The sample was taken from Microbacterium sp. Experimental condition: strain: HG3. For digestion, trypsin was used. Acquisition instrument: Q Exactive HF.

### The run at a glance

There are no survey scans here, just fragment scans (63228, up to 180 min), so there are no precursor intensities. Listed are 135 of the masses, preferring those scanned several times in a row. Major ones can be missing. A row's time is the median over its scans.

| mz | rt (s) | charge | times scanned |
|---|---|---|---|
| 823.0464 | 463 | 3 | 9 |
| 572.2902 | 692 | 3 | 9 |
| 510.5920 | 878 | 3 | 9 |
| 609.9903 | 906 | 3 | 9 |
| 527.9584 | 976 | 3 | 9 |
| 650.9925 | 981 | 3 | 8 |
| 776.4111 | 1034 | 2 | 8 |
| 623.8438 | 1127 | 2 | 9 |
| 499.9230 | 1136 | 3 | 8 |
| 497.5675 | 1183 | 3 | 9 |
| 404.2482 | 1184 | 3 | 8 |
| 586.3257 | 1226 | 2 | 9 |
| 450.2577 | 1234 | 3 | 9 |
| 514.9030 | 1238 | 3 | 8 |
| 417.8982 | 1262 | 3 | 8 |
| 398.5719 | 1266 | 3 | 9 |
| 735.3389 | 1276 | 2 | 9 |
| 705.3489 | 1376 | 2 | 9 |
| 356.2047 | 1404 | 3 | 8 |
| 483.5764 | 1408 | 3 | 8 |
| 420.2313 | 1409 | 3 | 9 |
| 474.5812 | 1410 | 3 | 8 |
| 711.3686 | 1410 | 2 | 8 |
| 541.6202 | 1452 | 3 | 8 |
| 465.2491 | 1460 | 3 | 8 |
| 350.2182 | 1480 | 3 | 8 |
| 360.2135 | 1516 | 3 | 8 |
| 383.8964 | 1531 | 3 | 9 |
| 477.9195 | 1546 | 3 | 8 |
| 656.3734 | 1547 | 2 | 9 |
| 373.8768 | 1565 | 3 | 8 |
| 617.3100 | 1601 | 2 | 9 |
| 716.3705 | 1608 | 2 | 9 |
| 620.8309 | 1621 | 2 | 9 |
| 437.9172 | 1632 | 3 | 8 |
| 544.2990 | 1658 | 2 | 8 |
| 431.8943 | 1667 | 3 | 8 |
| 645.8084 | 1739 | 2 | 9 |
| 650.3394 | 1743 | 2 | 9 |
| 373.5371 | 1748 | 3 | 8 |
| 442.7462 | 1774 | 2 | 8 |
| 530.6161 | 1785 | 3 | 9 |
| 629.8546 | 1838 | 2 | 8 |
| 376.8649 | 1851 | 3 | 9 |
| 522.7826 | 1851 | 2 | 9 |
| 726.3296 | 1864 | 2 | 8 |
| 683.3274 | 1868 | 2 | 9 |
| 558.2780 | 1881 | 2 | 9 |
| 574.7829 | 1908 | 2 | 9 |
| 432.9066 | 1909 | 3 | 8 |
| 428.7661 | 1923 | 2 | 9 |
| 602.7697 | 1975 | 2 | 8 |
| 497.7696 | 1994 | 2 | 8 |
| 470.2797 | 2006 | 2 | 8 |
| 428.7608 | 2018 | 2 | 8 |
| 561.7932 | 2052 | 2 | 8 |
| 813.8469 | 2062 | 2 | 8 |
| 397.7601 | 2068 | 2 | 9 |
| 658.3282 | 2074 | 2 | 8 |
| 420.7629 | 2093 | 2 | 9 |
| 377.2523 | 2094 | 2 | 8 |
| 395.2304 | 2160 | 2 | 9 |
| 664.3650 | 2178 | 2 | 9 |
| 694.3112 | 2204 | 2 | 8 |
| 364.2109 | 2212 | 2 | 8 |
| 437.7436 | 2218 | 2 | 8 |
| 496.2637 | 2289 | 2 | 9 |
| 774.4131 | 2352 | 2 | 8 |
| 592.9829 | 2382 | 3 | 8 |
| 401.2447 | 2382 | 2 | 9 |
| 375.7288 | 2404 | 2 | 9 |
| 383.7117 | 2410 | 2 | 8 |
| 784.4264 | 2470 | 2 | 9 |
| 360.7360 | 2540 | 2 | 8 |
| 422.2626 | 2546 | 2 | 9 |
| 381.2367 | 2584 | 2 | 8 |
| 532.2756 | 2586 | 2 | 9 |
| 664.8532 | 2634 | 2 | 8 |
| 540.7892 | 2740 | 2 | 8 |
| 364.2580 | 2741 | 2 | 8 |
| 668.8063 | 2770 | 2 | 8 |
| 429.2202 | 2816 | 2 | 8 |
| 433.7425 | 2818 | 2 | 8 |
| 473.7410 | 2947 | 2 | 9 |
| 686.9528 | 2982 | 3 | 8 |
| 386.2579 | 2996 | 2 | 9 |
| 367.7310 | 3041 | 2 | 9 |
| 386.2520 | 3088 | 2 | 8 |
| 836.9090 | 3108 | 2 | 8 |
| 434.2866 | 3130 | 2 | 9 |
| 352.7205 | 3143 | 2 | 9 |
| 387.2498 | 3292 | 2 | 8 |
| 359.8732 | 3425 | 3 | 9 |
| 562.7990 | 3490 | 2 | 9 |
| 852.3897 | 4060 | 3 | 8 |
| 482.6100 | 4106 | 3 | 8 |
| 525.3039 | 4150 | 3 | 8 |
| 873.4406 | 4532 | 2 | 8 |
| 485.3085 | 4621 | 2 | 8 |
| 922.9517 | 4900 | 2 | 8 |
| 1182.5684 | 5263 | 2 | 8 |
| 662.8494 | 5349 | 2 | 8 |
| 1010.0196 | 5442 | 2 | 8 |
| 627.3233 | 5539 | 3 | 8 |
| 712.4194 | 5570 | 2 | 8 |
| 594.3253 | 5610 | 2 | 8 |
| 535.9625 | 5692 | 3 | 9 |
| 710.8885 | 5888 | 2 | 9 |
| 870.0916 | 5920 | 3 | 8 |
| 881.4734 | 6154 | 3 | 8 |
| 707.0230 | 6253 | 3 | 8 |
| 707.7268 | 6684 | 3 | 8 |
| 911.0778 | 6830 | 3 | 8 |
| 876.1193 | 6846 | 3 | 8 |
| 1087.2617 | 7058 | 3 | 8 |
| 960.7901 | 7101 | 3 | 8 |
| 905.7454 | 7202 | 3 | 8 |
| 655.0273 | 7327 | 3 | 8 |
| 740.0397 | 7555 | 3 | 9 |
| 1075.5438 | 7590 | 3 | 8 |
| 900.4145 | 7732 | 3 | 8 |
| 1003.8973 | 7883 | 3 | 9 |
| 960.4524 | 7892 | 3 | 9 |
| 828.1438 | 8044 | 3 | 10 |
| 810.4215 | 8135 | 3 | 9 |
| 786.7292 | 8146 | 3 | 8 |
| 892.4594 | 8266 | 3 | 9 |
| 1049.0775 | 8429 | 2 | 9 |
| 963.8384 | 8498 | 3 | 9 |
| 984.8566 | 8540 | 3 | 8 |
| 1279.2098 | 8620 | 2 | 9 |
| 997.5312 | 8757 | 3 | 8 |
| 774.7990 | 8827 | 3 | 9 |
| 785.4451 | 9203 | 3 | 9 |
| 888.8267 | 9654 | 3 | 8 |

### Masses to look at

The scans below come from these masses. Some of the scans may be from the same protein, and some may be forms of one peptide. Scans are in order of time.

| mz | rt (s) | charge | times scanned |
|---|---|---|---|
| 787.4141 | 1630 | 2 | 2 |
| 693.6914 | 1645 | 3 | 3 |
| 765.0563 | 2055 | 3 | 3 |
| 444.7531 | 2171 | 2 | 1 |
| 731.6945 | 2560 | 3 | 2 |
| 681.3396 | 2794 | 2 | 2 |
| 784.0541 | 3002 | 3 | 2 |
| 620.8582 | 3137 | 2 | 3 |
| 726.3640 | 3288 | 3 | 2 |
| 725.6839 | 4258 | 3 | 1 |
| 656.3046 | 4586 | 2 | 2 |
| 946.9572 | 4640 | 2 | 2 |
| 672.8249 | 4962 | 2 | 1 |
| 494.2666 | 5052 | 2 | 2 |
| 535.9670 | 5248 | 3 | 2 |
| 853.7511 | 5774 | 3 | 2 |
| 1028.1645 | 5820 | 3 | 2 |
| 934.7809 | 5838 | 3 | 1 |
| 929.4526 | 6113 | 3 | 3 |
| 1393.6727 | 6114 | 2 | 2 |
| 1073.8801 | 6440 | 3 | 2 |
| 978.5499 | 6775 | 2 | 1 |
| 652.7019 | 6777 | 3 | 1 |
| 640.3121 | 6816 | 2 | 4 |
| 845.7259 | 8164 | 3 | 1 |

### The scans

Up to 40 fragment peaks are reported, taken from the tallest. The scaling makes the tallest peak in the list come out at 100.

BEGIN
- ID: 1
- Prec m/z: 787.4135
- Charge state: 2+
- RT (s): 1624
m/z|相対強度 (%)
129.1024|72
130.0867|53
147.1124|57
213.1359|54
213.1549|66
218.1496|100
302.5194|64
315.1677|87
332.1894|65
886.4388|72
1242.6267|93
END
Sequence: AREALESELTAANAK [90%]
Peak assignments: 129.1024 y1-H2O+ | 130.0867 y1-NH3+ | 147.1124 y1+ | 218.1496 y2+ | 315.1677 y3-NH3+ | 332.1894 y3+ | 1242.6267 b12+

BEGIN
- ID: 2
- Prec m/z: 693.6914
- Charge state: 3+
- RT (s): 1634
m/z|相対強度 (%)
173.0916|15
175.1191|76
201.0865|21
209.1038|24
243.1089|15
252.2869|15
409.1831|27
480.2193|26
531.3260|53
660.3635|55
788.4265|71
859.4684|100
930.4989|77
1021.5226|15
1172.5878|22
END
Sequence: EAAHAAEKVNQAAQEATAIR [99%]
Peak assignments: 173.0916 a2+ | 175.1191 y1+ | 201.0865 b2+ | 209.1038 int. AH | 243.1089 int. NQ | 409.1831 b4+ | 480.2193 b5+ | 531.3260 y5+ | 660.3635 y6+ | 788.4265 y7+ | 859.4684 y8+ | 930.4989 y9+ | 1172.5878 y11+

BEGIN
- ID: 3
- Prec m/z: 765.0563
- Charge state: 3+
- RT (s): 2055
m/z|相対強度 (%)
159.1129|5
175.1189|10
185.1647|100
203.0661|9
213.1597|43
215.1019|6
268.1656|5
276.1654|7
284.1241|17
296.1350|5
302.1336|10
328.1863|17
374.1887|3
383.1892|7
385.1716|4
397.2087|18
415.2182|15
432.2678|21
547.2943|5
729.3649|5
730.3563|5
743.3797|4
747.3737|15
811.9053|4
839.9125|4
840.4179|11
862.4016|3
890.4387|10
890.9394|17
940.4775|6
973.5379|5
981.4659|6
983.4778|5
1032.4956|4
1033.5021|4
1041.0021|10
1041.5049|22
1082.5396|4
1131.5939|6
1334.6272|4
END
Sequence: IVDSVTGHTTAVLHDAEDRTR [99%]
Peak assignments: 175.1189 y1+ | 185.1647 a2+ | 203.0661 int. DS | 213.1597 b2+ | 215.1019 int. VD | 276.1654 y2+ | 284.1241 int. VDS-H2O | 296.1350 int. TGH | 302.1336 int. VDS | 328.1863 b3+ | 374.1887 y6++ | 397.2087 b4-H2O+ | 415.2182 b4+ | 432.2678 y3+ | 547.2943 y4+ | 729.3649 y6-H2O+ | 747.3737 y6+ | 839.9125 y15++ | 862.4016 y7+ | 890.4387 y16++ | 890.9394 y16++ M+1 | 1032.4956 y19-NH3++ | 1041.0021 y19++ | 1041.5049 y19++ M+1 | 1082.5396 b11+

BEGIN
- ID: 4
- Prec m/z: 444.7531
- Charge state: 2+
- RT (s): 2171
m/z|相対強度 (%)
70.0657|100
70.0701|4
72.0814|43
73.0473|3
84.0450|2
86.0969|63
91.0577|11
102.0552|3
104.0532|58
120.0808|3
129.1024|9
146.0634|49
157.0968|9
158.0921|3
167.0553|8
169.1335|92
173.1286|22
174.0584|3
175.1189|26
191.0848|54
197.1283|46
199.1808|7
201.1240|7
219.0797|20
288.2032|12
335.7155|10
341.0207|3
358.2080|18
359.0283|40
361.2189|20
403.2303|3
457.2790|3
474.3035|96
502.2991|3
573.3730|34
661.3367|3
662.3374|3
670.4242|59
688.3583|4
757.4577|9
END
Sequence: MSPVLSVR [99%]
Peak assignments: 70.0657 immonium P | 72.0814 immonium V | 86.0969 immonium L/I | 104.0532 immonium M | 158.0921 y1-NH3+ | 169.1335 int. PV-CO | 173.1286 int. LS-CO | 175.1189 y1+ | 191.0848 a2+ | 197.1283 int. PV | 201.1240 int. LS | 219.0797 b2+ | 335.7155 y6++ | 361.2189 y3+ | 457.2790 y4-NH3+ | 474.3035 y4+ | 573.3730 y5+ | 670.4242 y6+ | 757.4577 y7+

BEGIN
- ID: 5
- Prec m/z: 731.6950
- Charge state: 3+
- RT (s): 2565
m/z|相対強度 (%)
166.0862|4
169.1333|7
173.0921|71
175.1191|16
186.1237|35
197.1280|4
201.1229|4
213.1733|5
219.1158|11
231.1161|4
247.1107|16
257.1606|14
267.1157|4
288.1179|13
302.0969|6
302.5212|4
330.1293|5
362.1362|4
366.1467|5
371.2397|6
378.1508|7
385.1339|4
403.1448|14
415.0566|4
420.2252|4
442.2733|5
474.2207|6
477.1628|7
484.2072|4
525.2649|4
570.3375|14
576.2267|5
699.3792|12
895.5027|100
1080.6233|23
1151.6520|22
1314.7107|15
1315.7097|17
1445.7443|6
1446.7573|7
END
Sequence: TADDVM[+15.9949]VMYAGKPVEQAPVR [90%]; or TADDVMVM[+15.9949]YAGKPVEQAPVR [10%]
Peak assignments (best match): 169.1333 int. PV-CO | 173.0921 b2+ | 175.1191 y1+ | 186.1237 y3++ | 197.1280 int. PV | 219.1158 int. VM[+15.9949]-CO | 231.1161 int. VM | 247.1107 int. VM[+15.9949] | 257.1606 y2-NH3+ | 288.1179 b3+ | 302.0969 int. ADD | 330.1293 int. DDV | 362.1362 int. DVM[+15.9949] | 366.1467 int. MYA | 371.2397 y3+ | 378.1508 int. M[+15.9949]VM | 385.1339 b4-H2O+ | 403.1448 b4+ | 420.2252 int. YAGK | 442.2733 y4+ | 477.1628 int. DDVM[+15.9949] | 484.2072 b5-H2O+ | 525.2649 int. PVEQA | 570.3375 y5+ | 699.3792 y6+ | 895.5027 y8+ | 1080.6233 y10+ | 1151.6520 y11+ | 1314.7107 y12+ | 1315.7097 y12+ M+1 | 1445.7443 y13+ | 1446.7573 y13+ M+1

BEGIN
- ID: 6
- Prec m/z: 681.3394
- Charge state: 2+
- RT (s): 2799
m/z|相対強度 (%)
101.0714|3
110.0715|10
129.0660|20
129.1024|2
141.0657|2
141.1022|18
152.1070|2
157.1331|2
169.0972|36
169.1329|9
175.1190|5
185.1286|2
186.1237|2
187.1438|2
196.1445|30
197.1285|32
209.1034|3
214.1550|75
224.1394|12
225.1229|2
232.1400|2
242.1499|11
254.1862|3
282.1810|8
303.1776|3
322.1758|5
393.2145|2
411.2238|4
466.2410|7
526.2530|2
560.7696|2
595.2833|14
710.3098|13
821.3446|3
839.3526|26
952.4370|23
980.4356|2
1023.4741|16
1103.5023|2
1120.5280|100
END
Sequence: QIPAIEDEYAGR [99%]
Peak assignments: 101.0714 a1+ | 129.0660 int. AG | 141.1022 int. PA-CO | 157.1331 int. AI-CO | 169.0972 int. PA | 175.1190 y1+ | 185.1286 int. AI | 214.1550 a2+ | 224.1394 b2-H2O+ | 225.1229 b2-NH3+ | 232.1400 y2+ | 242.1499 b2+ | 282.1810 int. IPA | 303.1776 y3+ | 322.1758 b3-NH3+ | 393.2145 b4-NH3+ | 411.2238 int. PAIE | 466.2410 y4+ | 526.2530 int. PAIED | 560.7696 y10++ | 595.2833 y5+ | 710.3098 y6+ | 821.3446 y7-H2O+ | 839.3526 y7+ | 952.4370 y8+ | 1023.4741 y9+ | 1103.5023 y10-NH3+ | 1120.5280 y10+

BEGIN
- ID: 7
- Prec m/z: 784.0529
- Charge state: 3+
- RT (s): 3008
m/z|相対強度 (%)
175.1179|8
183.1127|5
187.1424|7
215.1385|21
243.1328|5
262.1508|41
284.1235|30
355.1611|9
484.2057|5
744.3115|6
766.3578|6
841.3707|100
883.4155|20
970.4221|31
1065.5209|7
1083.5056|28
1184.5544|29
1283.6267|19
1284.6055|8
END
Sequence: LAPGEAEGATAVVTLEPC[+57.0215]NHTGR [90%]
Peak assignments: 175.1179 y1+ | 215.1385 int. TL | 243.1328 int. LE | 284.1235 int. PGE | 355.1611 int. APGE | 484.2057 int. PGEAE | 744.3115 y6+ | 841.3707 y7+ | 970.4221 y8+ | 1083.5056 y9+ | 1184.5544 y10+ | 1283.6267 y11+

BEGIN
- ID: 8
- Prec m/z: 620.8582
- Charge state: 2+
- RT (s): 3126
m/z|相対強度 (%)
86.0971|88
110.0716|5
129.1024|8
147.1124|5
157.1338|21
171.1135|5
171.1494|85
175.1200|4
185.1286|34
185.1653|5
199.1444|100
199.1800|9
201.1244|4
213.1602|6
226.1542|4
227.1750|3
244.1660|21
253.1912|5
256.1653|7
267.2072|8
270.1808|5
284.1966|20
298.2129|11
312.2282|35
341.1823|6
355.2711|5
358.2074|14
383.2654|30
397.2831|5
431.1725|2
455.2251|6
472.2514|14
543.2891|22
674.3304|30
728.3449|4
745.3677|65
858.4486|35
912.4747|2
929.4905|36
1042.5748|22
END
Sequence: VVIAIAMANNPK [99%]
Peak assignments: 86.0971 immonium L/I | 129.1024 y1-H2O+ | 147.1124 y1+ | 157.1338 int. IA-CO | 171.1494 a2+ | 185.1286 int. IA | 185.1653 int. VI-CO | 199.1444 b2+ | 213.1602 int. VI | 226.1542 y2-H2O+ | 244.1660 y2+ | 256.1653 int. AIA | 284.1966 int. VIA | 298.2129 int. IAI | 312.2282 b3+ | 341.1823 y3-NH3+ | 355.2711 a4+ | 358.2074 y3+ | 383.2654 b4+ | 397.2831 int. VIAI | 431.1725 int. MANN | 455.2251 y4-NH3+ | 472.2514 y4+ | 543.2891 y5+ | 674.3304 y6+ | 728.3449 y7-NH3+ | 745.3677 y7+ | 858.4486 y8+ | 929.4905 y9+ | 1042.5748 y10+

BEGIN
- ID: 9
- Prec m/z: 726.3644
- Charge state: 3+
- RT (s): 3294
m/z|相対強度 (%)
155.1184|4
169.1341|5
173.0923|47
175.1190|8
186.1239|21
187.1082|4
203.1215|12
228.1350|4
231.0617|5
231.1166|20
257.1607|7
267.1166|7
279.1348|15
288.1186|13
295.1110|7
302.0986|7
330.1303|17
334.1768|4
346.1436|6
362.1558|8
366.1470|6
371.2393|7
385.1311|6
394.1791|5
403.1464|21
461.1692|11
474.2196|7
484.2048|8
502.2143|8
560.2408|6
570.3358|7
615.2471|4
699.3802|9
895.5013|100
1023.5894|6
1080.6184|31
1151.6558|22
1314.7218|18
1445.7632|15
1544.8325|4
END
Compared with scan 5, the neutral mass is about 15.99 Da lighter. Recurring here: that scan's y3++, y5+, y6+, y8+, y10+, y11+, y12+ and y13+.
Sequence: TADDVMVMYAGKPVEQAPVR [99%]
Peak assignments: 173.0923 b2+ | 175.1190 y1+ | 186.1239 y3++ | 203.1215 int. VM-CO | 231.0617 int. DD | 231.1166 int. VM | 257.1607 y2-NH3+ | 267.1166 int. MY-CO | 288.1186 b3+ | 295.1110 int. MY | 302.0986 int. ADD | 330.1303 int. DDV | 346.1436 int. DVM | 362.1558 int. MVM | 366.1470 int. MYA | 371.2393 y3+ | 394.1791 int. VMY | 403.1464 b4+ | 461.1692 int. DDVM | 474.2196 a5+ | 484.2048 b5-H2O+ | 502.2143 b5+ | 570.3358 y5+ | 615.2471 b6-H2O+ | 699.3802 y6+ | 895.5013 y8+ | 1023.5894 y9+ | 1080.6184 y10+ | 1151.6558 y11+ | 1314.7218 y12+ | 1445.7632 y13+ | 1544.8325 y14+

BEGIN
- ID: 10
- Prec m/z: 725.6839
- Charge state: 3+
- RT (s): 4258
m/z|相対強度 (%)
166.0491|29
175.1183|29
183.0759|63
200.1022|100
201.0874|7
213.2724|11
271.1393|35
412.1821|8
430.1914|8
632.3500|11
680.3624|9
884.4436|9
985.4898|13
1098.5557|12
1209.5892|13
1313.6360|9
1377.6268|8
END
Sequence: AQAETGAAVM[+15.9949]MITHDMGVVAR [50%]; or AQAETGAAVMM[+15.9949]ITHDMGVVAR [35%]
Peak assignments (best match): 175.1183 y1+ | 183.0759 b2-NH3+ | 200.1022 b2+ | 201.0874 int. AE | 271.1393 b3+ | 430.1914 int. QAET | 632.3500 y6+ | 884.4436 y8+ | 985.4898 y9+ | 1098.5557 y10+

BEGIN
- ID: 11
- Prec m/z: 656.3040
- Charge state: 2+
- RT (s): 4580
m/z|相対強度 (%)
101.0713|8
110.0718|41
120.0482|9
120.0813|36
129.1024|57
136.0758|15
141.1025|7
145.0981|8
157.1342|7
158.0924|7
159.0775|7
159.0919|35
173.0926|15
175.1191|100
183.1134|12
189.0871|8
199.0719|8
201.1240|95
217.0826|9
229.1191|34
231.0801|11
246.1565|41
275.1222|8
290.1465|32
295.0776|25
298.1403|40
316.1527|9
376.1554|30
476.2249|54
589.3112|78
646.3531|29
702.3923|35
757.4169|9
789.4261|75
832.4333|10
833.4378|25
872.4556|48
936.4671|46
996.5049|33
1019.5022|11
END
Sequence: DLM[+15.9949]M[+15.9949]SILWDR [90%]
Peak assignments: 158.0924 y1-NH3+ | 159.0919 immonium W | 175.1191 y1+ | 201.1240 a2+ | 229.1191 b2+ | 290.1465 y2+ | 295.0776 int. M[+15.9949]M[+15.9949] | 376.1554 b3+ | 476.2249 y3+ | 589.3112 y4+ | 702.3923 y5+ | 789.4261 y6+ | 936.4671 y7+ | 1019.5022 y8-CH4SO+

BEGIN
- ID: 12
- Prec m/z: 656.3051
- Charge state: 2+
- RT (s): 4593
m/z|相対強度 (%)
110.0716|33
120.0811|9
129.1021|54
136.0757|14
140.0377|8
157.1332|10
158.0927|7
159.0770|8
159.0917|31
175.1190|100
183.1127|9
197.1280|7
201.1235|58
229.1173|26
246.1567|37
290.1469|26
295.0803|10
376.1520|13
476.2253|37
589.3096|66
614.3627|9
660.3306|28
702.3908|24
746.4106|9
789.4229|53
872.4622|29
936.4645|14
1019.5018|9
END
The same precursor as scan 11 and at about the same time. Shared peaks include scan 11's b3+, y1+, y2+, y3+, y4+, y5+, y6+ and y7+.
Sequence: DLM[+15.9949]M[+15.9949]SILWDR [99%]
Peak assignments: 158.0927 y1-NH3+ | 159.0917 immonium W | 175.1190 y1+ | 201.1235 a2+ | 229.1173 b2+ | 290.1469 y2+ | 295.0803 int. M[+15.9949]M[+15.9949] | 376.1520 b3+ | 476.2253 y3+ | 589.3096 y4+ | 702.3908 y5+ | 789.4229 y6+ | 872.4622 y7-CH4SO+ | 936.4645 y7+ | 1019.5018 y8-CH4SO+

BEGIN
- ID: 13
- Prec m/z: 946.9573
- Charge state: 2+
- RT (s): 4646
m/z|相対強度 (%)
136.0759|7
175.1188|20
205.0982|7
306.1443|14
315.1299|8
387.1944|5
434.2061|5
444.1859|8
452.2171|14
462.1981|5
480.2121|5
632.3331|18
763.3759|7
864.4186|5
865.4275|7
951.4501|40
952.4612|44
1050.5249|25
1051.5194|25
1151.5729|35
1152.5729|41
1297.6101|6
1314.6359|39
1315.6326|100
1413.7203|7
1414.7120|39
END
Sequence: SSTGFVYTVSTMGITGER [99%]
Peak assignments: 136.0759 immonium Y | 175.1188 y1+ | 205.0982 int. GF | 306.1443 int. TGF | 315.1299 b4-H2O+ | 452.2171 a5+ | 462.1981 b5-H2O+ | 480.2121 b5+ | 632.3331 y6+ | 763.3759 y7+ | 864.4186 y8+ | 951.4501 y9+ | 952.4612 y9+ M+1 | 1050.5249 y10+ | 1051.5194 y10+ M+1 | 1151.5729 y11+ | 1152.5729 y11+ M+1 | 1297.6101 y12-NH3+ | 1314.6359 y12+ | 1413.7203 y13+

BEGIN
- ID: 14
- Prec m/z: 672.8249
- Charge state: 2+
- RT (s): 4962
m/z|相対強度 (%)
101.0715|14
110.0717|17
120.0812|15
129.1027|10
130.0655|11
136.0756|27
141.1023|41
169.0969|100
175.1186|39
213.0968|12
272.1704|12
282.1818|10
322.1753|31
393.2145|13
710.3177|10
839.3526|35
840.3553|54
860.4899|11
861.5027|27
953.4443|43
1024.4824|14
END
Compared with scan 6, this peptide measures about 17.03 Da lighter. Recurring here: scan 6's y1+, y6+ and y7+.
Sequence: [-17.0265]-QIPAIEDEYAGR [90%]
Peak assignments: 101.0715 immonium Q | 136.0756 immonium Y | 175.1186 y1+ | 282.1818 int. IPA | 322.1753 b3+ | 393.2145 b4+ | 710.3177 y6+ | 839.3526 y7+

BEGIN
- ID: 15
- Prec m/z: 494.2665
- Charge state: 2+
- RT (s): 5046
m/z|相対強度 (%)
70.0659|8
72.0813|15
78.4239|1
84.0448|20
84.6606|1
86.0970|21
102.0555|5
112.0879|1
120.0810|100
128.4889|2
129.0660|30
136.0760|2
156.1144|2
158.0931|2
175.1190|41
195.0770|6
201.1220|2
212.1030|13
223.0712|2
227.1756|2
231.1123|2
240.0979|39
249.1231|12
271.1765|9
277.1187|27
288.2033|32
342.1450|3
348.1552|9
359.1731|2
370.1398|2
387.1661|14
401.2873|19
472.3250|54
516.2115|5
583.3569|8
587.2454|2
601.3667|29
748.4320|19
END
Sequence: [-17.0265]-QQFEAILR [99%]
Peak assignments: 84.0448 a1+ | 86.0970 immonium L/I | 102.0555 immonium E | 112.0879 immonium R-NH3 | 120.0810 immonium F | 158.0931 y1-NH3+ | 175.1190 y1+ | 212.1030 a2+ | 223.0712 b2-NH3+ | 227.1756 int. IL | 240.0979 b2+ | 249.1231 int. FE-CO | 271.1765 y2-NH3+ | 277.1187 int. FE | 288.2033 y2+ | 348.1552 int. FEA | 359.1731 a3+ | 370.1398 b3-NH3+ | 387.1661 b3+ | 401.2873 y3+ | 472.3250 y4+ | 516.2115 b4+ | 583.3569 y5-H2O+ | 587.2454 b5+ | 601.3667 y5+ | 748.4320 y6+

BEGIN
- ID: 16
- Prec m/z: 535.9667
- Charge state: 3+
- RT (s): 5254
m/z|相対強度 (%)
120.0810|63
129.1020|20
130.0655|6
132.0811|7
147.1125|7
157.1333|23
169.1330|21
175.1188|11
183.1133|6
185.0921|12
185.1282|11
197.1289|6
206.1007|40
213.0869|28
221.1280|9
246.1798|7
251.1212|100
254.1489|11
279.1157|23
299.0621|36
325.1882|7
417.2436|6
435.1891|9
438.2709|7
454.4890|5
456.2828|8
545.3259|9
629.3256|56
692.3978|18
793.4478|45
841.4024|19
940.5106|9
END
Sequence: ALLSAIPVPDPDIER [90%]
Peak assignments: 157.1333 a2+ | 175.1188 y1+ | 185.1282 b2+ | 417.2436 y3+ | 438.2709 b5-H2O+ | 456.2828 b5+ | 629.3256 y5+ | 841.4024 y7+

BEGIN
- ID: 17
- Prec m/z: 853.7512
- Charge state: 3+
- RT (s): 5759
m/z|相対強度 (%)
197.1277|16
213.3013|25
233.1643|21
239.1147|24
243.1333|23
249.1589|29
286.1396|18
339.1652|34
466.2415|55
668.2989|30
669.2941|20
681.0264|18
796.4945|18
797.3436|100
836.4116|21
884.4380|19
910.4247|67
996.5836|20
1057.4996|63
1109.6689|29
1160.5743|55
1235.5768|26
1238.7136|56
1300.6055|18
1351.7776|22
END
Sequence: YLDLRPVTSDVDGAFLESDFGSR [90%]
Peak assignments: 197.1277 int. PV | 243.1333 int. LE | 249.1589 a2+ | 466.2415 y4+ | 668.2989 y6+ | 797.3436 y7+ | 910.4247 y8+ | 1057.4996 y9+ | 1160.5743 b10+ | 1300.6055 y12+

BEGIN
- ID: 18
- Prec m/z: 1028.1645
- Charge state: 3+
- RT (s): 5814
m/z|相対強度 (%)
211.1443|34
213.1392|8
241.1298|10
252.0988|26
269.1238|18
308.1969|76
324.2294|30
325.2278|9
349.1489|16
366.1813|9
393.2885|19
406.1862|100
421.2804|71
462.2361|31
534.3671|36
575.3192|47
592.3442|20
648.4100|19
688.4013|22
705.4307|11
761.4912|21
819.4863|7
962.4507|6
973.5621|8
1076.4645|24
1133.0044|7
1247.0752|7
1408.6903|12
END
Sequence: GNPPLLINLPDAC[+57.0215]PFADRC[+57.0215]PIVMDAC[+57.0215]R [60%]
Peak assignments: 211.1443 int. PL | 241.1298 a3+ | 252.0988 b3-NH3+ | 269.1238 b3+ | 308.1969 int. PPL | 324.2294 int. PLL | 349.1489 b4-NH3+ | 366.1813 b4+ | 406.1862 y3+ | 421.2804 int. PPLL | 462.2361 b5-NH3+ | 534.3671 int. PPLLI | 575.3192 b6-NH3+ | 592.3442 b6+ | 648.4100 int. PPLLIN | 688.4013 b7-NH3+ | 705.4307 b7+

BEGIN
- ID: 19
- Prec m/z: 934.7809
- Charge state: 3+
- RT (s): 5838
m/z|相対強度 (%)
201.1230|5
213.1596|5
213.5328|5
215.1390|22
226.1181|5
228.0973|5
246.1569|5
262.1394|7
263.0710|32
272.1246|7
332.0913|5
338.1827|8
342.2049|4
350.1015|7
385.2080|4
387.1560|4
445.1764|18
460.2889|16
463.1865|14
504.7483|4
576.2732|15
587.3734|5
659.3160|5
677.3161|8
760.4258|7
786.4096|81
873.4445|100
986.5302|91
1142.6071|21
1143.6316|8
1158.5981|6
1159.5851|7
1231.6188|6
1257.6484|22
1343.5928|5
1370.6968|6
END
Sequence: M[+15.9949]DSLLTSTYSSETLDGVLSPNDTLAR [45%]; or M[+15.9949]DSILTSTYSSETLDGVLSPNDTLAR [45%]
Peak assignments (best match): 201.1230 int. SL | 213.1596 int. VL | 215.1390 int. LT | 246.1569 y2+ | 263.0710 b2+ | 272.1246 int. DGV | 332.0913 b3-H2O+ | 350.1015 b3+ | 385.2080 int. LDGV | 445.1764 b4-H2O+ | 460.2889 y4+ | 463.1865 b4+ | 576.2732 b5+ | 659.3160 b6-H2O+ | 677.3161 b6+ | 786.4096 y7+ | 873.4445 y8+ | 986.5302 y9+ | 1142.6071 y11+ | 1257.6484 y12+

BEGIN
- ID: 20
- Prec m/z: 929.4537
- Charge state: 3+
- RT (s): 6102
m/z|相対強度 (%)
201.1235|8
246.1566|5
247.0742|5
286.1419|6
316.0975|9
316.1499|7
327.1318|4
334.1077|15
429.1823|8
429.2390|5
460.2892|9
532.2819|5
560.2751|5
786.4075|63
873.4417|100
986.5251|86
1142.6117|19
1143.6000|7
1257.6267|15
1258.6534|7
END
Sequence: MDSLLTSTYSSETLDGVLSPNDTLAR [45%]; or MDSILTSTYSSETLDGVLSPNDTLAR [45%]
Peak assignments (best match): 201.1235 int. SL | 246.1566 y2+ | 247.0742 b2+ | 286.1419 int. LDG | 316.0975 b3-H2O+ | 316.1499 int. DSL | 327.1318 int. PND | 334.1077 b3+ | 429.1823 b4-H2O+ | 460.2892 y4+ | 532.2819 a5+ | 560.2751 b5+ | 786.4075 y7+ | 873.4417 y8+ | 986.5251 y9+ | 1142.6117 y11+ | 1257.6267 y12+

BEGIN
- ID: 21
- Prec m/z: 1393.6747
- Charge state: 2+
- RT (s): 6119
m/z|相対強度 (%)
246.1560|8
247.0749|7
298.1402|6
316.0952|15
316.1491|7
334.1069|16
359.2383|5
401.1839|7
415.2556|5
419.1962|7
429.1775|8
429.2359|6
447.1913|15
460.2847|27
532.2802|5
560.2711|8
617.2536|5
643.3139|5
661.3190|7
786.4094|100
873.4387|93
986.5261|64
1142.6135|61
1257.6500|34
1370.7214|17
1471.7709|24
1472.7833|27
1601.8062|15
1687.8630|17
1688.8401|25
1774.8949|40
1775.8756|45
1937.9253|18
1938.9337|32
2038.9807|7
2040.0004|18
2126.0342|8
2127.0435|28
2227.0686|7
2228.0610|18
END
Sequence: MDSLLTSTYSSETLDGVLSPNDTLAR [50%]; or MDSILTSTYSSETLDGVLSPNDTLAR [50%]
Peak assignments (best match): 246.1560 y2+ | 247.0749 b2+ | 298.1402 int. DSL-H2O | 316.0952 b3-H2O+ | 316.1491 int. DSL | 334.1069 b3+ | 359.2383 y3+ | 415.2556 int. SLLT | 419.1962 a4+ | 429.1775 b4-H2O+ | 429.2359 int. DSLL | 447.1913 b4+ | 460.2847 y4+ | 532.2802 a5+ | 560.2711 b5+ | 643.3139 b6-H2O+ | 661.3190 b6+ | 786.4094 y7+ | 873.4387 y8+ | 986.5261 y9+ | 1142.6135 y11+ | 1257.6500 y12+ | 1370.7214 y13+ | 1471.7709 y14+ | 1472.7833 y14+ M+1 | 1687.8630 y16+ | 1774.8949 y17+ | 1937.9253 y18+ | 1938.9337 y18+ M+1 | 2038.9807 y19+ | 2126.0342 y20+ | 2227.0686 y21+ | 2228.0610 y21+ M+1

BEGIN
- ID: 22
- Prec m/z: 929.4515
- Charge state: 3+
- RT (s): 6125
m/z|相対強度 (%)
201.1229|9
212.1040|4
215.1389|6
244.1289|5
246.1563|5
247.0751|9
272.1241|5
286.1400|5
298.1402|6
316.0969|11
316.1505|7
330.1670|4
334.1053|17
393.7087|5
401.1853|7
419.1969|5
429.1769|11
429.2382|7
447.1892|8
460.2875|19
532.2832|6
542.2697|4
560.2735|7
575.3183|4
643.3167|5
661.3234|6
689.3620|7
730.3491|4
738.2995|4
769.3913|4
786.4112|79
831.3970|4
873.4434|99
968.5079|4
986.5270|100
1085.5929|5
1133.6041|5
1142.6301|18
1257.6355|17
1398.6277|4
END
Sequence: MDSLLTSTYSSETLDGVLSPNDTLAR [50%]; or MDSILTSTYSSETLDGVLSPNDTLAR [50%]
Peak assignments (best match): 201.1229 int. SL | 212.1040 int. PN | 215.1389 int. LT | 246.1563 y2+ | 247.0751 b2+ | 272.1241 int. DGV | 286.1400 int. LDG | 298.1402 int. DSL-H2O | 316.0969 b3-H2O+ | 316.1505 int. DSL | 330.1670 int. TLD | 334.1053 b3+ | 393.7087 y7++ | 419.1969 a4+ | 429.1769 b4-H2O+ | 429.2382 int. DSLL | 447.1892 b4+ | 460.2875 y4+ | 532.2832 a5+ | 542.2697 b5-H2O+ | 560.2735 b5+ | 575.3183 y5+ | 643.3167 b6-H2O+ | 661.3234 b6+ | 689.3620 y6+ | 730.3491 b7-H2O+ | 769.3913 y7-NH3+ | 786.4112 y7+ | 831.3970 b8-H2O+ | 873.4434 y8+ | 968.5079 y9-H2O+ | 986.5270 y9+ | 1085.5929 y10+ | 1142.6301 y11+ | 1257.6355 y12+ | 1398.6277 b13-H2O+

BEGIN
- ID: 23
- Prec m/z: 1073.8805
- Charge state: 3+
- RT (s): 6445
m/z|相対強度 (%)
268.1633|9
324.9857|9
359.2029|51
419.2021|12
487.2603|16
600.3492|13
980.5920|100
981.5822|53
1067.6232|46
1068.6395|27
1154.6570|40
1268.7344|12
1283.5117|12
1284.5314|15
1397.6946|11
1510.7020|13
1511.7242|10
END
Sequence: RFDSGQSFNDEIISGAVELSSPGLIIGAPSR [90%]
Peak assignments: 268.1633 int. PGL | 359.2029 y3+ | 419.2021 b3+ | 487.2603 y5+ | 600.3492 y6+ | 980.5920 y10+ | 1067.6232 y11+ | 1154.6570 y12+ | 1283.5117 b11+

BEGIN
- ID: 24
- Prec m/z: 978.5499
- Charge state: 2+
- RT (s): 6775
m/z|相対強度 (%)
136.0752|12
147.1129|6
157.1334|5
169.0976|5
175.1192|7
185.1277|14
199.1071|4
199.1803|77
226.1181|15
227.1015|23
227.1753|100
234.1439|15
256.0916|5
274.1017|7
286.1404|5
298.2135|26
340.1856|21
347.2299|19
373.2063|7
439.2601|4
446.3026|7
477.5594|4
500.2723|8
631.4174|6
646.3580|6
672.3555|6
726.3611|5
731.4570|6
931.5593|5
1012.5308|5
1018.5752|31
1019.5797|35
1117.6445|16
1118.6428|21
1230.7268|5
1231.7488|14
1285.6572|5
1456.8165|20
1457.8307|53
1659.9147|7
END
Sequence: LLASDPELVSEATALVLSK [99%]
Peak assignments: 147.1129 y1+ | 157.1334 int. LA-CO | 185.1277 int. LA | 199.1071 int. PE-CO | 199.1803 a2+ | 227.1015 int. PE | 227.1753 b2+ | 234.1439 y2+ | 256.0916 int. ASD-H2O | 274.1017 int. ASD | 298.2135 b3+ | 340.1856 int. PEL | 347.2299 y3+ | 446.3026 y4+ | 500.2723 b5+ | 726.3611 b7+ | 731.4570 y7+ | 931.5593 y9+ | 1018.5752 y10+ | 1019.5797 y10+ M+1 | 1117.6445 y11+ | 1118.6428 y11+ M+1 | 1230.7268 y12+ | 1456.8165 y14+

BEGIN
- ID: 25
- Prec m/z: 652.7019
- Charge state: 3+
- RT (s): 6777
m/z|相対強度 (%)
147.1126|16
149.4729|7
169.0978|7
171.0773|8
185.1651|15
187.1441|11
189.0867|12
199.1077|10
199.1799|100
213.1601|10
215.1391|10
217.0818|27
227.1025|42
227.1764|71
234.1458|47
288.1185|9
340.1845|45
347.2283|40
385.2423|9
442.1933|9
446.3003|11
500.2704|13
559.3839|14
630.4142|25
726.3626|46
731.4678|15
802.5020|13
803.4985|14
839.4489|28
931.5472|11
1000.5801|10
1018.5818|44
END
Same neutral mass as scan 24, in a different charge state and at about the same time. Shared peaks include scan 24's b7+, y1+, y2+, y3+, y4+, y7+, y9+ and y10+.
Sequence: LLASDPELVSEATALVLSK [99%]
Peak assignments: 147.1126 y1+ | 185.1651 int. LV-CO | 189.0867 int. SE-CO | 199.1077 int. PE-CO | 199.1799 a2+ | 213.1601 int. LV | 215.1391 y4-NH3++ | 217.0818 int. SE | 227.1025 int. PE | 227.1764 b2+ | 234.1458 y2+ | 288.1185 int. SEA | 340.1845 int. PEL | 347.2283 y3+ | 385.2423 b4+ | 446.3003 y4+ | 500.2704 b5+ | 559.3839 y5+ | 630.4142 y6+ | 726.3626 b7+ | 731.4678 y7+ | 802.5020 y8+ | 839.4489 b8+ | 931.5472 y9+ | 1000.5801 y10-H2O+ | 1018.5818 y10+

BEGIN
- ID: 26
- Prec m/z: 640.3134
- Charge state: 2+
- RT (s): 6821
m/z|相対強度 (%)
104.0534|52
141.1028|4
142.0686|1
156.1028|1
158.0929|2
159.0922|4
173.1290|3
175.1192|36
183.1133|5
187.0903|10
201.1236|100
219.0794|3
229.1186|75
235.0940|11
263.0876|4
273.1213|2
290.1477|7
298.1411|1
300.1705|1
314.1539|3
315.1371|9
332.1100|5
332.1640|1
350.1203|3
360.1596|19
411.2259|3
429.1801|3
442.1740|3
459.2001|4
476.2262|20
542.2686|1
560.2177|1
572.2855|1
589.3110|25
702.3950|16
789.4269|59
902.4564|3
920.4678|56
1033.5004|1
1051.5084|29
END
Compared with scan 11, the neutral mass is about 31.98 Da lighter. Recurring here: that scan's b2+, y1+, y2+, y3+, y4+, y5+ and y6+.
Sequence: DLMMSILWDR [99%]
Peak assignments: 104.0534 immonium M | 158.0929 y1-NH3+ | 159.0922 immonium W | 175.1192 y1+ | 201.1236 a2+ | 219.0794 int. MS | 229.1186 b2+ | 235.0940 int. MM-CO | 263.0876 int. MM | 273.1213 y2-NH3+ | 290.1477 y2+ | 300.1705 int. LW | 332.1100 int. MMS-H2O | 332.1640 a3+ | 350.1203 int. MMS | 360.1596 b3+ | 459.2001 y3-NH3+ | 476.2262 y3+ | 560.2177 b5-H2O+ | 572.2855 y4-NH3+ | 589.3110 y4+ | 702.3950 y5+ | 789.4269 y6+ | 902.4564 y7-H2O+ | 920.4678 y7+ | 1033.5004 y8-H2O+ | 1051.5084 y8+

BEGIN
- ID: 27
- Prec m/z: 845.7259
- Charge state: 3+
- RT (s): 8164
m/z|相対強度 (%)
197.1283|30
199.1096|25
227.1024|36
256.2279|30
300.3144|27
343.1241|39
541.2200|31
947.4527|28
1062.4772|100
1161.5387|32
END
Sequence: DGSTIFAAPEAQDAVDDYFDLFK [60%]
Peak assignments: 199.1096 int. PE-CO | 227.1024 int. PE | 343.1241 b4-H2O+ | 947.4527 y7+ | 1062.4772 y8+ | 1161.5387 y9+

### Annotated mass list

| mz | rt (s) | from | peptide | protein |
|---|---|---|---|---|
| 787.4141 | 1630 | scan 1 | AREALESELTAANAK | Cell division initiation protein (A0ACD4B890) |
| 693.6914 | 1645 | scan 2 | EAAHAAEKVNQAAQEATAIR | Cell division initiation protein (A0ACD4B890) |
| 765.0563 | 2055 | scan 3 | IVDSVTGHTTAVLHDAEDRTR | Cell division initiation protein (A0ACD4B890) |
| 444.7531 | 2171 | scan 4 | MSPVLSVR | oppD |
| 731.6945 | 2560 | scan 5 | TADDVM[+15.9949]VMYAGKPVEQAPVR (site uncertain) | oppD |
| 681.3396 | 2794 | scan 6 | QIPAIEDEYAGR | - |
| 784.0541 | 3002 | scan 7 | LAPGEAEGATAVVTLEPC[+57.0215]NHTGR | - |
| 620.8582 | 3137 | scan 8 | VVIAIAMANNPK | oppD |
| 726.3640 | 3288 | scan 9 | TADDVMVMYAGKPVEQAPVR | oppD |
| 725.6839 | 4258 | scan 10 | AQAETGAAVM[+15.9949]MITHDMGVVAR (site uncertain) | oppD |
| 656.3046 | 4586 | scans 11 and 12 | DLM[+15.9949]M[+15.9949]SILWDR | - |
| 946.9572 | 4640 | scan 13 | SSTGFVYTVSTMGITGER | trpA |
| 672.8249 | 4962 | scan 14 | [-17.0265]-QIPAIEDEYAGR | - |
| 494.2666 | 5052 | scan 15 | [-17.0265]-QQFEAILR | Cell division initiation protein (A0ACD4B890) |
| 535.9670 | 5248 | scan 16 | ALLSAIPVPDPDIER | oppD |
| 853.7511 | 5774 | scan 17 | YLDLRPVTSDVDGAFLESDFGSR | - |
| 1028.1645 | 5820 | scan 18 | GNPPLLINLPDAC[+57.0215]PFADRC[+57.0215]PIVMDAC[+57.0215]R (uncertain) | a variant or close relative of oppD, if the peptide is right |
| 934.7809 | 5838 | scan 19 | M[+15.9949]DSLLTSTYSSETLDGVLSPNDTLAR (I or L uncertain) | - |
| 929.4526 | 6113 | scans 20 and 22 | MDSLLTSTYSSETLDGVLSPNDTLAR (I or L uncertain) | - |
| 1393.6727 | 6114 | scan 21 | MDSLLTSTYSSETLDGVLSPNDTLAR (I or L uncertain) | - |
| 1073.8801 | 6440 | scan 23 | RFDSGQSFNDEIISGAVELSSPGLIIGAPSR | - |
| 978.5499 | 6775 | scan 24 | LLASDPELVSEATALVLSK | - |
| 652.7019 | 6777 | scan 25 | LLASDPELVSEATALVLSK | - |
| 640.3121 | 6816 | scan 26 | DLMMSILWDR | - |
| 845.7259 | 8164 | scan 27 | DGSTIFAAPEAQDAVDDYFDLFK (uncertain) | Sugar ABC transporter substrate-binding protein (A0AAD3ZYM7), if the peptide is right |

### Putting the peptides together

- Scans 1, 2, 3 and 15: 4 peptides of Cell division initiation protein (NMQ05_02775, A0ACD4B890, Microbacterium maritypicum). These scans cover residues 85-99, 129-136, 207-226 and 352-372 of its 467 residues.
- Scans 4, 5, 8, 9, 10 and 16: 5 peptides of Oligopeptide ABC transporter ATP-binding protein OppF (oppD, A0A4Y4B348, Microbacterium maritypicum). These scans cover residues 1-8, 162-173, 199-239 and 609-623 of its 642 residues. Scan 18 may belong here too.